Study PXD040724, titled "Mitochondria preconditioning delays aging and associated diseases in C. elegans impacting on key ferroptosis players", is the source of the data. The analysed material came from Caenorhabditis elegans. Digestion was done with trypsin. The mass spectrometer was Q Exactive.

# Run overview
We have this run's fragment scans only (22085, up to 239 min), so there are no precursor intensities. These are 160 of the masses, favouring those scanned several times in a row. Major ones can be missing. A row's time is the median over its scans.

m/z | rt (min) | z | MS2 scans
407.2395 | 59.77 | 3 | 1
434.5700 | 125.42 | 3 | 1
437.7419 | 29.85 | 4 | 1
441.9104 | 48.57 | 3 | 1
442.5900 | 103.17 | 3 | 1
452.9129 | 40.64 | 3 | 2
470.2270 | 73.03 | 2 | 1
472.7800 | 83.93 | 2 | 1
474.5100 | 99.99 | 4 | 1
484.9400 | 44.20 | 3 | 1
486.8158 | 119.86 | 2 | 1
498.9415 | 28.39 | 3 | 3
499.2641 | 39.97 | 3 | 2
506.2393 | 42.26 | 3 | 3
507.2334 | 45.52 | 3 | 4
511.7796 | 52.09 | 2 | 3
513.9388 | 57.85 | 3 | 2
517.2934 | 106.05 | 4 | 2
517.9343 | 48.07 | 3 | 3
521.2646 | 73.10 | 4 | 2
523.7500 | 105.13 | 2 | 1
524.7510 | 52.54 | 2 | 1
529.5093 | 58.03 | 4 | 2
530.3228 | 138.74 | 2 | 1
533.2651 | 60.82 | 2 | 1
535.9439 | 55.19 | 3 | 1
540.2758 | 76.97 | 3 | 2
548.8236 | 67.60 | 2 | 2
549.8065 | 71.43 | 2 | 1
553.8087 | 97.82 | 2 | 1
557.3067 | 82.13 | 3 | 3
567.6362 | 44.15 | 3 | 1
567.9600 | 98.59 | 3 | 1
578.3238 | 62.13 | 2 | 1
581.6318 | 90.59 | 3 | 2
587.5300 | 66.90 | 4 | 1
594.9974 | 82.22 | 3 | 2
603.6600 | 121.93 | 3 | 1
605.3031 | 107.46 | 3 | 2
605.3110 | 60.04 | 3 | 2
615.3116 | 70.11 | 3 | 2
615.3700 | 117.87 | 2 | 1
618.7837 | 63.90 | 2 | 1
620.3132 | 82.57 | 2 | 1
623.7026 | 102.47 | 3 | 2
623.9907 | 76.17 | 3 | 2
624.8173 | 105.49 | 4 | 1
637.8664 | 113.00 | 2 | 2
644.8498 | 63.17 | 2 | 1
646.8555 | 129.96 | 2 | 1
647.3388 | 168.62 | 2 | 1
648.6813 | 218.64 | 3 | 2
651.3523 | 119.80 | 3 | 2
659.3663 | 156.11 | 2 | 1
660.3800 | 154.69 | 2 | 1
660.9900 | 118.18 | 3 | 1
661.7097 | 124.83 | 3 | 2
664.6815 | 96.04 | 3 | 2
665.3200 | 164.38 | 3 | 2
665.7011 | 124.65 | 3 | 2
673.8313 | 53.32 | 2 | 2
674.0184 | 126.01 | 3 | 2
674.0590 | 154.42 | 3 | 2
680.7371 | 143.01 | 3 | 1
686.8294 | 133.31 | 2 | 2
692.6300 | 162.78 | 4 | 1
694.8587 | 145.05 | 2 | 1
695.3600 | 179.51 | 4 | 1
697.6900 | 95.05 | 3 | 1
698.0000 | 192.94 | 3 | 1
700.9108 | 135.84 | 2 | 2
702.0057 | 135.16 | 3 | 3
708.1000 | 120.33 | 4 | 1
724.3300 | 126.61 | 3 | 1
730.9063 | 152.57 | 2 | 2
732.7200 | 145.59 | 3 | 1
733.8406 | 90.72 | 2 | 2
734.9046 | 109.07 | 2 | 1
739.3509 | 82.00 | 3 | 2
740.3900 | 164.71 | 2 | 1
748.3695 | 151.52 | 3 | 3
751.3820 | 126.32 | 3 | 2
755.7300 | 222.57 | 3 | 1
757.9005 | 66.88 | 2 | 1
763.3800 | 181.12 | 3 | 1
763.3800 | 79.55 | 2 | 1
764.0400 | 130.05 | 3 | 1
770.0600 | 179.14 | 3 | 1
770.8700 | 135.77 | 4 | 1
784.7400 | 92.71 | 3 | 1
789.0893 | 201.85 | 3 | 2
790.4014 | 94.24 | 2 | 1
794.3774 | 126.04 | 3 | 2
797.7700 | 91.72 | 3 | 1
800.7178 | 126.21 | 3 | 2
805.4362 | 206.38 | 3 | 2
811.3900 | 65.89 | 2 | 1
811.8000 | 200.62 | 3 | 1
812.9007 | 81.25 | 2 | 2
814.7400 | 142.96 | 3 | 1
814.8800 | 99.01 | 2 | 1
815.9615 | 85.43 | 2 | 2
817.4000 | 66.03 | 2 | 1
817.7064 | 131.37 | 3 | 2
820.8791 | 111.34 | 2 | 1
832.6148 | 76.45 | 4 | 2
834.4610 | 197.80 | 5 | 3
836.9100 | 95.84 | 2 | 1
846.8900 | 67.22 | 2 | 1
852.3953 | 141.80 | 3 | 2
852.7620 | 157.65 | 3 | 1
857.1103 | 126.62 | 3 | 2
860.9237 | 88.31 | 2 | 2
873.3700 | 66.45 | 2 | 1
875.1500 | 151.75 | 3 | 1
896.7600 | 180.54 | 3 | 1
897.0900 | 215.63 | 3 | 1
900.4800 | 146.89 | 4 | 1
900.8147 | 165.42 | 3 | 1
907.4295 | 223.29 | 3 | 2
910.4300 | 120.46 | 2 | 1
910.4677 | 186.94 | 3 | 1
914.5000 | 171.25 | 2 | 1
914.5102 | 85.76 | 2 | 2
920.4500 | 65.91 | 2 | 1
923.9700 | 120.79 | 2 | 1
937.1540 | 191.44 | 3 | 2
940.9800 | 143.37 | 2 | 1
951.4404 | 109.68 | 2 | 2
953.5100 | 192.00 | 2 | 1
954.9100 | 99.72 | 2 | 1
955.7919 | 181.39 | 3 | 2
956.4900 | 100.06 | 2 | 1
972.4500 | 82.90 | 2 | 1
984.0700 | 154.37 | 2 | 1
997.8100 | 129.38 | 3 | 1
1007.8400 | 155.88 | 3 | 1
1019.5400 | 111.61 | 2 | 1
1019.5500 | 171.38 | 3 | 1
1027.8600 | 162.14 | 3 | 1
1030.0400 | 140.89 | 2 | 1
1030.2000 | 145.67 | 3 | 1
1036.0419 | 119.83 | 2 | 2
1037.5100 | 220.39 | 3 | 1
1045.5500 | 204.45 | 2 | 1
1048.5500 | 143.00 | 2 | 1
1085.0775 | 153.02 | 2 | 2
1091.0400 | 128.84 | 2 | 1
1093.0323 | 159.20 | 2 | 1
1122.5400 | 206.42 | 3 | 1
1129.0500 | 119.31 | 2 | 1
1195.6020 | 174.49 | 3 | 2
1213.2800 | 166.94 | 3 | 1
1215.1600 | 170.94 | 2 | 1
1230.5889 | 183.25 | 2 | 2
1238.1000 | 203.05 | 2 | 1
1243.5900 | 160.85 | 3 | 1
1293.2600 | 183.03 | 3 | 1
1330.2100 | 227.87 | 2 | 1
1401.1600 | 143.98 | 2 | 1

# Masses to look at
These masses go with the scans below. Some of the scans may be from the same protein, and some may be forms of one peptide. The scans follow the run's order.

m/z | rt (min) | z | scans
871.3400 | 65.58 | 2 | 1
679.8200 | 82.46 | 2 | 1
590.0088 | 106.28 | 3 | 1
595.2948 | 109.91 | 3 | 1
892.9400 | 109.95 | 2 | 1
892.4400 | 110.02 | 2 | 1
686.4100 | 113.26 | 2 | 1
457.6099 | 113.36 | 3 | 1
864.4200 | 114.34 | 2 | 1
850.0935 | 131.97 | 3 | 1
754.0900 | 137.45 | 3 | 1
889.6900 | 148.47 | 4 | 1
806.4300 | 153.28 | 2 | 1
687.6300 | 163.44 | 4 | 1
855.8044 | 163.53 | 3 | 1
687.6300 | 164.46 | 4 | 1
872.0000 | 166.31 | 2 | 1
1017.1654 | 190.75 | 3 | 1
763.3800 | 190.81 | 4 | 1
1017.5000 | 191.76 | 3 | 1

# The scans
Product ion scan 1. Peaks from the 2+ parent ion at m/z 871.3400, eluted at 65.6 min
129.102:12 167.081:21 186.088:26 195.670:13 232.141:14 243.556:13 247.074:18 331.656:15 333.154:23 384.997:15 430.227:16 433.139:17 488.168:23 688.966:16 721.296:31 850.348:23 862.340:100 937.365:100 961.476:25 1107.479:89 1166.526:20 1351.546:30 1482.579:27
Possible identities:
  QMMDEGLSEEEAC(+57.02)GR (99%)
From: Malic enzyme (men-1, Q9U296)
Fragment ions: 232.141: y2; 247.074: internal MD; 433.139: internal MDEG; 488.168: b4-H2O; 721.296: y6; 850.348: y7; 862.340: precursor-H2O^2+; 937.365: y8; 1107.479: y10; 1351.546: y12; 1482.579: y13

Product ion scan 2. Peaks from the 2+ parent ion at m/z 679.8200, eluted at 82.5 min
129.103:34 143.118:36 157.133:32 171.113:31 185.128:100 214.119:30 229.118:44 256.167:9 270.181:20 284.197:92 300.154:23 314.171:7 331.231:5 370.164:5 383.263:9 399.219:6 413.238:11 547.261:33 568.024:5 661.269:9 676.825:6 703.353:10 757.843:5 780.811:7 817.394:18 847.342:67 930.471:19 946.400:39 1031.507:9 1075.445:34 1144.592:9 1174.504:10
Possible identities:
  IAVEVGEYC(+57.02)YR (99%)
From: Malic enzyme (men-1, Q9U296)
Fragment ions: 143.118: internal AV-CO; 157.133: a2; 171.113: internal AV; 185.128: b2; 229.118: internal VE; 284.197: b3; 300.154: internal AVE; 399.219: internal AVEV; 413.238: b4; 661.269: y4; 847.342: y6; 946.400: y7; 1075.445: y8; 1174.504: y9

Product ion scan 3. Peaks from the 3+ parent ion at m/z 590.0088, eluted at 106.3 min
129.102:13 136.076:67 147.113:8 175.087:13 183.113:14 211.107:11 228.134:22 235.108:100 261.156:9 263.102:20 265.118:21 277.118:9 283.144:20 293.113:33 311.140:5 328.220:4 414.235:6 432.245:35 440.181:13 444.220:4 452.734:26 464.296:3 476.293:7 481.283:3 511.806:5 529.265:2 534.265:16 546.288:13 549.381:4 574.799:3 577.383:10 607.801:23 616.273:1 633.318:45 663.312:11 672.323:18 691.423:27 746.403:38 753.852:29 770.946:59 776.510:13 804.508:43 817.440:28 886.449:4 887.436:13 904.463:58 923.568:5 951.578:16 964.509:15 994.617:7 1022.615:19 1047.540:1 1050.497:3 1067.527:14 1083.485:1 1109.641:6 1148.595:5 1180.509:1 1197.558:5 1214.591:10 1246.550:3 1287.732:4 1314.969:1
Possible identities:
  LNPRPIIFALSNPTSK (99%)
From: Malic enzyme (men-1, Q9U296)
Fragment ions: 129.102: y1-H2O; 147.113: y1; 211.107: b2-NH3; 228.134: b2; 414.235: y4-H2O; 432.245: y4; 464.296: internal PRPI; 476.293: b8^2+; 481.283: b4; 511.806: b9^2+; 529.265: y5-NH3; 546.288: y5; 577.383: internal PRPII; 633.318: y6; 691.423: b6; 746.403: y7; 770.946: y14^2+; 776.510: a7; 804.508: b7; 817.440: y8; 951.578: b8; 964.509: y9; 994.617: a9; 1022.615: b9; 1287.732: y12

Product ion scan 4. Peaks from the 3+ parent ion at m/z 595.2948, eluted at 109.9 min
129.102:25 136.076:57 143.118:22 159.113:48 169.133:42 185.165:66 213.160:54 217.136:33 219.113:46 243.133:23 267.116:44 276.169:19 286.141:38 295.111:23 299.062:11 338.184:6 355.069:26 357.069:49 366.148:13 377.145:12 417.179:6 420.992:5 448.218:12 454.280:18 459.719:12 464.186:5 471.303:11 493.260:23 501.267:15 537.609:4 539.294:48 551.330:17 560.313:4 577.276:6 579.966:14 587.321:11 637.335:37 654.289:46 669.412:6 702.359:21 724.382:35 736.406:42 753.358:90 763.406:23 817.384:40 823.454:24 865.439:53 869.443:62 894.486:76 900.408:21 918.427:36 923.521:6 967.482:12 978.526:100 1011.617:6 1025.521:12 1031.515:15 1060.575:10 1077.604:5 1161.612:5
Possible identities:
  VRGPEYDTLVDNFMK (90%)
From: Malic enzyme (men-1, Q9U296)
Fragment ions: 129.102: y1-H2O; 136.076: imm(Y); 377.145: internal DNF; 459.719: b8^2+; 539.294: b5; 654.289: y5; 702.359: b6; 753.358: y6; 817.384: b7; 900.408: b8-H2O; 918.427: b8; 967.482: y8; 1031.515: b9
Probably co-isolated: YMAVC(+57.02)LLYR, 2+, precursor 594.80. Ions: 295.111: b2; 338.184: y2; 366.148: b3; 724.382: y5; 823.454: y6; 894.486: y7; 1025.521: y8

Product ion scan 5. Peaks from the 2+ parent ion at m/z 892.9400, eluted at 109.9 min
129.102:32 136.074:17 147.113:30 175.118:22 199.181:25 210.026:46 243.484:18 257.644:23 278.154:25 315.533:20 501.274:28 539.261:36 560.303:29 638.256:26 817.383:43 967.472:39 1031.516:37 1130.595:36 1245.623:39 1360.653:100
Possible identities:
  VRGPEYDTLVDNFMK picked at isotope +1 (90%)
From: Malic enzyme (men-1, Q9U296)
Fragment ions: 129.102: y1-H2O; 136.074: imm(Y); 147.113: y1; 278.154: y2; 539.261: y4; 817.383: b7; 1031.516: b9; 1130.595: b10; 1245.623: b11

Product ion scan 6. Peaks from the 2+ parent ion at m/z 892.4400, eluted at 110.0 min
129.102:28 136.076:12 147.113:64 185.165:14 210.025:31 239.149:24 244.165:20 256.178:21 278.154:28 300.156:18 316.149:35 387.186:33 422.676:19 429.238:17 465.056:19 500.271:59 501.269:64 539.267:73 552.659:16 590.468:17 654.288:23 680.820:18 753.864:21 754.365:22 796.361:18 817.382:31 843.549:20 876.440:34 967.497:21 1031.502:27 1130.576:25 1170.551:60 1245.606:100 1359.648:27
Same neutral mass as scan 4, at another charge and at about the same time. Recurring here: that scan's b7, b9, y5 and y8.
Possible identities:
  VRGPEYDTLVDNFMK (99%)
From: Malic enzyme (men-1, Q9U296)
Fragment ions: 129.102: y1-H2O; 136.076: imm(Y); 147.113: y1; 239.149: b2-NH3; 256.178: b2; 278.154: y2; 539.267: y4; 654.288: y5; 753.864: b13^2+; 754.365: b13^2+ isotope; 817.382: b7; 967.497: y8; 1031.502: b9; 1130.576: b10; 1245.606: b11; 1359.648: b12
Probably co-isolated: SDIALIMYTSGTTGQPK, 2+, precursor 891.95. Ions: 244.165: y2; 316.149: b3; 387.186: b4; 500.271: b5; 876.440: y9; 1170.551: y11

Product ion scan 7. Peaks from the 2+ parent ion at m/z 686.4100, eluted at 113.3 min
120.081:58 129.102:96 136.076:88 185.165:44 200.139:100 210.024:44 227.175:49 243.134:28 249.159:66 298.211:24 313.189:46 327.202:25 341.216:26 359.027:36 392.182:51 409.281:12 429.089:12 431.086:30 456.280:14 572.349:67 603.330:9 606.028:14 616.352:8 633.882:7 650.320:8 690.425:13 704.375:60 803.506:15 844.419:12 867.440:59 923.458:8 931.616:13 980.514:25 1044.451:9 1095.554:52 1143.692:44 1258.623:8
Possible identities:
  NIPDKLFLLAAR picked at isotope +1 (80%)
  another sequence or form (20%)
From: Malic enzyme (men-1, Q9U296), if the peptide is right
Fragment ions: 120.081: imm(F); 200.139: a2; 298.211: internal LLA; 572.349: y10^2+; 690.425: y6; 803.506: y7; 931.616: y8; 1143.692: y10

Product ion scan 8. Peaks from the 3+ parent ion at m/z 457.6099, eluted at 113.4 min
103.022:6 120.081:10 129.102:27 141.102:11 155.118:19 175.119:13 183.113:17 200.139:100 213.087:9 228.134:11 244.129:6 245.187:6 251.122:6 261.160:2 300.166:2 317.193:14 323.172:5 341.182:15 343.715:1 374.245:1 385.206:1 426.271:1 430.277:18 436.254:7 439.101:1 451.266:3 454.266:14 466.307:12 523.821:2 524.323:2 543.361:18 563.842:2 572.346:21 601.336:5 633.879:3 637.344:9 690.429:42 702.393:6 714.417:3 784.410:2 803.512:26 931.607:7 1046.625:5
Possible identities:
  NIPDKLFLLAAR (99%)
From: Malic enzyme (men-1, Q9U296)
Fragment ions: 120.081: imm(F); 175.119: y1; 200.139: a2; 213.087: internal PD; 228.134: b2; 244.129: internal DK; 261.160: internal LF; 300.166: y3-NH3; 317.193: y3; 341.182: internal PDK; 374.245: internal LFL; 430.277: y4; 454.266: internal IPDK; 466.307: y8^2+; 523.821: y9^2+; 524.323: y9^2+ isotope; 543.361: y5; 572.346: y10^2+; 601.336: internal PDKLF; 690.429: y6; 714.417: internal PDKLFL; 803.512: y7; 931.607: y8; 1046.625: y9

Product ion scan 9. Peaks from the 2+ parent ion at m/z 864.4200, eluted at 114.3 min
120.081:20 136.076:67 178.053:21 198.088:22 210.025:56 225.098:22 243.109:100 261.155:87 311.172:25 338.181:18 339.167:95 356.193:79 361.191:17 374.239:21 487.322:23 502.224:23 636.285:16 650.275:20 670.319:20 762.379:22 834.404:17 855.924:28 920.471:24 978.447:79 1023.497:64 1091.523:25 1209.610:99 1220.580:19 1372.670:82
Possible identities:
  QNLYSVEYDELINK (90%)
From: Malic enzyme (men-1, Q9U296)
Fragment ions: 136.076: imm(Y); 225.098: b2-H2O; 243.109: b2; 261.155: y2; 338.181: b3-H2O; 339.167: b3-NH3; 356.193: b3; 374.239: y3; 487.322: y4; 502.224: b4-NH3; 834.404: b7; 855.924: precursor-NH3^2+; 1023.497: y8; 1209.610: y10; 1372.670: y11

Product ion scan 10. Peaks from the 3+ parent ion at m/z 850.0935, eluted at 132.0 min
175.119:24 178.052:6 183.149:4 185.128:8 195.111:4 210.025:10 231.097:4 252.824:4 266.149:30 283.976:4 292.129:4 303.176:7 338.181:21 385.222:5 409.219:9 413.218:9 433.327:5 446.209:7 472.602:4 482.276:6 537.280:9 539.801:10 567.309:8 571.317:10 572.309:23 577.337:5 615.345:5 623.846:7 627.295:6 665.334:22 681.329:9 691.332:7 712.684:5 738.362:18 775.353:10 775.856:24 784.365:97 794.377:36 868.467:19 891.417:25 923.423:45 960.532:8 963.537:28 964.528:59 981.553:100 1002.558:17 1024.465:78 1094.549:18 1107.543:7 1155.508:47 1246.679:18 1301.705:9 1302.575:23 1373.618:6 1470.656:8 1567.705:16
Possible identities:
  QYLGVHGLLPPAFMTEEQQAYR (99%)
From: Malic enzyme (men-1, Q9U296)
Fragment ions: 175.119: y1; 195.111: internal PP; 231.097: internal TE; 266.149: internal PPA; 292.129: b2; 338.181: y2; 409.219: y3; 413.218: internal PPAF; 482.276: b9-H2O^2+; 537.280: y4; 539.801: b10^2+; 615.345: b12-NH3^2+; 623.846: b12^2+; 665.334: y5; 681.329: b6-NH3; 738.362: b7-NH3; 775.353: y13-H2O^2+; 775.856: y13-NH3^2+; 784.365: y13^2+; 794.377: y6; 868.467: b8; 923.423: y7; 963.537: b9-H2O; 964.528: b9-NH3; 981.553: b9; 1024.465: y8; 1155.508: y9; 1246.679: b12; 1302.575: y10; 1373.618: y11; 1470.656: y12; 1567.705: y13

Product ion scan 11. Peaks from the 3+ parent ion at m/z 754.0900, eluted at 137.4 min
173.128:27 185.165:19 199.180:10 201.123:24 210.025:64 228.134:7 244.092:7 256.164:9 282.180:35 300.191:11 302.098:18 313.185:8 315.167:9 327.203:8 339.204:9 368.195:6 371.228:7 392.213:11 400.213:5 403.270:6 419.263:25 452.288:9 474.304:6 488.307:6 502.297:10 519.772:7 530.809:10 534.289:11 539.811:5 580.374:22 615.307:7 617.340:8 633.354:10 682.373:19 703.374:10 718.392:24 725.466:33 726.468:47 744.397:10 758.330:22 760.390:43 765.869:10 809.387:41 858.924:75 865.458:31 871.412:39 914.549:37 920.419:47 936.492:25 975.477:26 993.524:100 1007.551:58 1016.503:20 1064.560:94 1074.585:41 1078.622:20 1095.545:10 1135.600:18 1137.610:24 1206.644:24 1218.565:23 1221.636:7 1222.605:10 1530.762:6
Possible identities:
  TVKPGALIGASTVAGAFTEDIIK picked at isotope +1 (90%)
From: Malic enzyme (men-1, Q9U296)
Fragment ions: 173.128: a2; 201.123: b2; 228.134: internal VAG; 339.204: internal PGAL; 419.263: b9^2+; 452.288: internal PGALI; 488.307: y4; 539.811: b12-H2O^2+; 718.392: y6; 865.458: y7; 936.492: y8; 993.524: y9; 1064.560: y10; 1078.622: b12-H2O

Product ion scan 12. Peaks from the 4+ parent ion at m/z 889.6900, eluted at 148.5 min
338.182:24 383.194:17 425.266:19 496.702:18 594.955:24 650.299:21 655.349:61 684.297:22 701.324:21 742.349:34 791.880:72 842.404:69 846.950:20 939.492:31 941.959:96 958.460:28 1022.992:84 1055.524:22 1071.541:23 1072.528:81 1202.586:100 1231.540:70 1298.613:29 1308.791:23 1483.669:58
Possible identities:
  VLC(+57.02)DNVKELMPIVYTPTVGQAC(+57.02)QHFGFIYR (90%)
From: Malic enzyme (men-1, Q9U296)
Fragment ions: 338.182: y2; 655.349: y5; 684.297: b6-NH3; 701.324: b6; 742.349: y12^2+; 791.880: y13^2+; 842.404: y14^2+; 939.492: y7; 958.460: b8; 1022.992: y17^2+; 1071.541: b9; 1072.528: y18^2+; 1202.586: b10; 1298.613: y10; 1483.669: y12

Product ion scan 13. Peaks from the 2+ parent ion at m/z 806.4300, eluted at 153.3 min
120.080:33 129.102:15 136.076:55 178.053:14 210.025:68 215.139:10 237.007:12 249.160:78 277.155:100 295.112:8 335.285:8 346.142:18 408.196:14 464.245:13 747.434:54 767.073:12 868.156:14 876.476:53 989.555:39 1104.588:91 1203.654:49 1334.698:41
Possible identities:
  IYMVDIEGLITTSR picked at isotope +1 (99%)
From: Malic enzyme (men-1, Q9U296)
Fragment ions: 136.076: imm(Y); 215.139: internal IT; 249.160: a2; 277.155: b2; 295.112: internal YM; 346.142: internal MVD; 408.196: b3; 464.245: y4; 747.434: y7; 876.476: y8; 989.555: y9; 1104.588: y10; 1203.654: y11; 1334.698: y12

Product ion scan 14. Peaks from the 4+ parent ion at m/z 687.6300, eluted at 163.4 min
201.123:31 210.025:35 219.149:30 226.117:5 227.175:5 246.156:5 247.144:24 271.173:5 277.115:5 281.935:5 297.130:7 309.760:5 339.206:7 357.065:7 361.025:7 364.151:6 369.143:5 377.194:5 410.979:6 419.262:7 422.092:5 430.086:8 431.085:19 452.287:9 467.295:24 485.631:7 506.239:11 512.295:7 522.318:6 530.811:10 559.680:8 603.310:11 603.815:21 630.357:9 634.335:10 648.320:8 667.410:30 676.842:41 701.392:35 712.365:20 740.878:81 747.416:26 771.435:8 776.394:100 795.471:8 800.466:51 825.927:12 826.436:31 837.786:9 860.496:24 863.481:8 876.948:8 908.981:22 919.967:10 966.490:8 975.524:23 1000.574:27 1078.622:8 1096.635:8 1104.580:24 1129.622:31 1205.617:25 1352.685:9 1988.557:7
Possible identities:
  TVKPGALIGASTVAGAFTEDIIKEMAR picked at isotope +1 (99%)
From: Malic enzyme (men-1, Q9U296)
Fragment ions: 201.123: b2; 226.117: internal PGA; 227.175: internal LI; 246.156: y2; 377.194: y3; 419.262: b9^2+; 452.287: internal PGALI; 506.239: y4; 603.310: y10^2+; 603.815: y10^2+ isotope; 634.335: y5; 667.410: b7; 676.842: y11^2+; 712.365: y12^2+; 740.878: y13^2+; 747.416: y6; 771.435: b17^2+; 776.394: y14^2+; 825.927: y15^2+; 826.436: y15^2+ isotope; 860.496: y7; 919.967: y17^2+; 975.524: y8; 1078.622: b12-H2O; 1096.635: b12; 1104.580: y9; 1205.617: y10; 1352.685: y11

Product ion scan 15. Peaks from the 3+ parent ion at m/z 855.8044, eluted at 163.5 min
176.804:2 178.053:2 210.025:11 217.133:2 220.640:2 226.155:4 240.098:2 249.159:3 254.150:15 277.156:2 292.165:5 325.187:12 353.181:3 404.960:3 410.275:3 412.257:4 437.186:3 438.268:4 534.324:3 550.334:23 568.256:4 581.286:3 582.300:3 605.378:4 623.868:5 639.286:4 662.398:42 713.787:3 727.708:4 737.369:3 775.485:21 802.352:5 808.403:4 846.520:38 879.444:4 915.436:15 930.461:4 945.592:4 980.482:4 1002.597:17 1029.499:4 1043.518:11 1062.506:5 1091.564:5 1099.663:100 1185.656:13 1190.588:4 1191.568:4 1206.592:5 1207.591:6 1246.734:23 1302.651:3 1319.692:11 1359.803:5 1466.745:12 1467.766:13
Possible identities:
  LYKPGQGNNAYIFPGVALGAVLFR (90%)
From: Malic enzyme (men-1, Q9U296)
Fragment ions: 226.155: internal KP; 249.159: a2; 254.150: internal PGV; 277.156: b2; 292.165: internal YK; 325.187: internal PGVA; 438.268: internal PGVAL; 550.334: y11^2+; 605.378: y5; 623.868: y12^2+; 662.398: y6; 775.485: y7; 846.520: y8; 945.592: y9; 1002.597: y10; 1043.518: b10; 1099.663: y11; 1206.592: b11; 1207.591: b11 isotope; 1246.734: y12; 1302.651: b12-NH3; 1319.692: b12; 1359.803: y13; 1466.745: b13

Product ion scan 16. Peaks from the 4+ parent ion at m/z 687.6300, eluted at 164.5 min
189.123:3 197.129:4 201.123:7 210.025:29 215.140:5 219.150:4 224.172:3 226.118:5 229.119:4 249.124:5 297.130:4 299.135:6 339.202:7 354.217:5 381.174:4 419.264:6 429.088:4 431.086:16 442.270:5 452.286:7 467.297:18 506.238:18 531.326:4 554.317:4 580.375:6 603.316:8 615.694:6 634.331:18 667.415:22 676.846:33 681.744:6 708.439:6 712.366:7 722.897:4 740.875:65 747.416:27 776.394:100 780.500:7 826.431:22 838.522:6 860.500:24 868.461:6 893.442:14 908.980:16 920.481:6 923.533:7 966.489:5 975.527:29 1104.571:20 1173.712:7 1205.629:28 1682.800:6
Possible identities:
  TVKPGALIGASTVAGAFTEDIIKEMAR picked at isotope +1 (99%)
From: Malic enzyme (men-1, Q9U296)
Fragment ions: 201.123: b2; 226.118: internal PGA; 229.119: internal DI; 249.124: internal FT; 339.202: internal PGAL; 419.264: b9^2+; 452.286: internal PGALI; 506.238: y4; 603.316: y10^2+; 634.331: y5; 667.415: b7; 676.846: y11^2+; 712.366: y12^2+; 740.875: y13^2+; 747.416: y6; 776.394: y14^2+; 780.500: b8; 860.500: y7; 975.527: y8; 1104.571: y9

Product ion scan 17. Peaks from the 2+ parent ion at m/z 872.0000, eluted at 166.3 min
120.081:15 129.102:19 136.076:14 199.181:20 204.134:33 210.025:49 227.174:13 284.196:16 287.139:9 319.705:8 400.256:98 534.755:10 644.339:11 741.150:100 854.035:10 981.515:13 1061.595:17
Possible identities:
  ILGLGDLGTYGIGIPVGK (90%)
From: Malic enzyme (men-1, Q9U296)
Fragment ions: 129.102: y1-H2O; 136.076: imm(Y); 199.181: a2; 204.134: y2; 227.174: b2; 284.196: b3; 400.256: y4; 1061.595: y11

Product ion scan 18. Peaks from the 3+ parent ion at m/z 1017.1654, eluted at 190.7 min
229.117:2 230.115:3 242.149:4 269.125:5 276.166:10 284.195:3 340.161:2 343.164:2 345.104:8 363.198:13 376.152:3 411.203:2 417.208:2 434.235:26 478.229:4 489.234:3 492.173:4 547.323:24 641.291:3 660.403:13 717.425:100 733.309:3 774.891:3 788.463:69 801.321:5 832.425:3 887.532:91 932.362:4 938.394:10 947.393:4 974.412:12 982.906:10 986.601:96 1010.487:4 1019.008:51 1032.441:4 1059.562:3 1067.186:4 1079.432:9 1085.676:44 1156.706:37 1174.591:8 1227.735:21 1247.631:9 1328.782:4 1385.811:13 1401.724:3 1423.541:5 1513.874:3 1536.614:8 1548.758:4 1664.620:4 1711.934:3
Possible identities:
  YKGEYC(+57.02)MFNDDIQGTAAVVVAGLLASTR (99%)
From: Malic enzyme (men-1, Q9U296)
Fragment ions: 229.117: internal DI; 230.115: internal GTA; 242.149: internal IQ; 276.166: y2; 284.195: internal GLL; 345.104: internal NDD; 363.198: y3; 417.208: y4-NH3; 434.235: y4; 478.229: b4; 492.173: internal FNDD; 547.323: y5; 641.291: b5; 660.403: y6; 717.425: y7; 788.463: y8; 801.321: b6; 887.532: y9; 932.362: b7; 938.394: b16-H2O^2+; 947.393: b16^2+; 982.906: b17^2+; 986.601: y10; 1032.441: b18^2+; 1059.562: y21^2+; 1079.432: b8; 1085.676: y11; 1156.706: y12; 1227.735: y13; 1328.782: y14; 1385.811: y15; 1423.541: b11; 1513.874: y16; 1536.614: b12

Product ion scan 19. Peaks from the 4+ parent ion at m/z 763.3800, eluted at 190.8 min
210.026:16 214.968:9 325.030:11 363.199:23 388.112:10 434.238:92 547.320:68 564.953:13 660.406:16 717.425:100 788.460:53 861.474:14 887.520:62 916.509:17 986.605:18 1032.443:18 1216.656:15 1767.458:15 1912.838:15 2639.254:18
Possible identities:
  YKGEYC(+57.02)MFNDDIQGTAAVVVAGLLASTR picked at isotope +1 (90%)
From: Malic enzyme (men-1, Q9U296)
Fragment ions: 363.199: y3; 434.238: y4; 547.320: y5; 660.406: y6; 717.425: y7; 788.460: y8; 887.520: y9; 986.605: y10; 1032.443: b18^2+

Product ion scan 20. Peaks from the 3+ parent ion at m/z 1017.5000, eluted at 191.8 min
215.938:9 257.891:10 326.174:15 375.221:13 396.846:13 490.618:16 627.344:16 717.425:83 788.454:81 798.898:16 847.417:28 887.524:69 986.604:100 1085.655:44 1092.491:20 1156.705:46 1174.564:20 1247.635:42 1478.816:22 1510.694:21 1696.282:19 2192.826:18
Possible identities:
  YKGEYC(+57.02)MFNDDIQGTAAVVVAGLLASTR picked at isotope +1 (50%)
  YKGEYC(+57.02)MFN(+0.98)DDIQGTAAVVVAGLLASTR (5%)
  another sequence or form (45%)
From: Malic enzyme (men-1, Q9U296), if the peptide is right
Fragment ions, taking the likeliest candidate: 717.425: y7; 788.454: y8; 887.524: y9; 986.604: y10; 1085.655: y11; 1156.705: y12

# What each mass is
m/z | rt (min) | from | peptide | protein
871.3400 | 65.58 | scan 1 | QMMDEGLSEEEAC(+57.02)GR | men-1
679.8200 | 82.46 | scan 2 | IAVEVGEYC(+57.02)YR | men-1
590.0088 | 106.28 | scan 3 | LNPRPIIFALSNPTSK | men-1
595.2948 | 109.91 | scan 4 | VRGPEYDTLVDNFMK | men-1
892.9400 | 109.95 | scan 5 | VRGPEYDTLVDNFMK picked at isotope +1 | men-1
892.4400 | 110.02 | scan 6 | VRGPEYDTLVDNFMK | men-1
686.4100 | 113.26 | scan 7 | NIPDKLFLLAAR picked at isotope +1 (uncertain) | men-1, if the peptide is right
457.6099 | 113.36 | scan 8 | NIPDKLFLLAAR | men-1
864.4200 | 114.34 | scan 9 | QNLYSVEYDELINK | men-1
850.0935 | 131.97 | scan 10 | QYLGVHGLLPPAFMTEEQQAYR | men-1
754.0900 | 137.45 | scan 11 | TVKPGALIGASTVAGAFTEDIIK picked at isotope +1 | men-1
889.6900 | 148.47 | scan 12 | VLC(+57.02)DNVKELMPIVYTPTVGQAC(+57.02)QHFGFIYR | men-1
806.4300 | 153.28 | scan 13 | IYMVDIEGLITTSR picked at isotope +1 | men-1
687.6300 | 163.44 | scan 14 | TVKPGALIGASTVAGAFTEDIIKEMAR picked at isotope +1 | men-1
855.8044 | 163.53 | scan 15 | LYKPGQGNNAYIFPGVALGAVLFR | men-1
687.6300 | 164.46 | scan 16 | TVKPGALIGASTVAGAFTEDIIKEMAR picked at isotope +1 | men-1
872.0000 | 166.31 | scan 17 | ILGLGDLGTYGIGIPVGK | men-1
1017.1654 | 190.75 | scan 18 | YKGEYC(+57.02)MFNDDIQGTAAVVVAGLLASTR | men-1
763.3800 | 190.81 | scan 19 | YKGEYC(+57.02)MFNDDIQGTAAVVVAGLLASTR picked at isotope +1 | men-1
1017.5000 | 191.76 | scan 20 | YKGEYC(+57.02)MFNDDIQGTAAVVVAGLLASTR picked at isotope +1 (uncertain) | men-1, if the peptide is right

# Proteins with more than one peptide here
- Scans 1, 2, 3, 4, 5, 6, 8, 9, 10, 11, 12, 13, 14, 15, 16, 17, 18 and 19: 14 peptides of Malic enzyme (men-1, Q9U296). These scans cover residues 72-93, 125-154, 194-211, 254-268, 297-324, 354-382, 409-451, 484-507, 510-521, 552-562 and 581-594 of its 620 residues. Scans 7 and 20 may belong here too.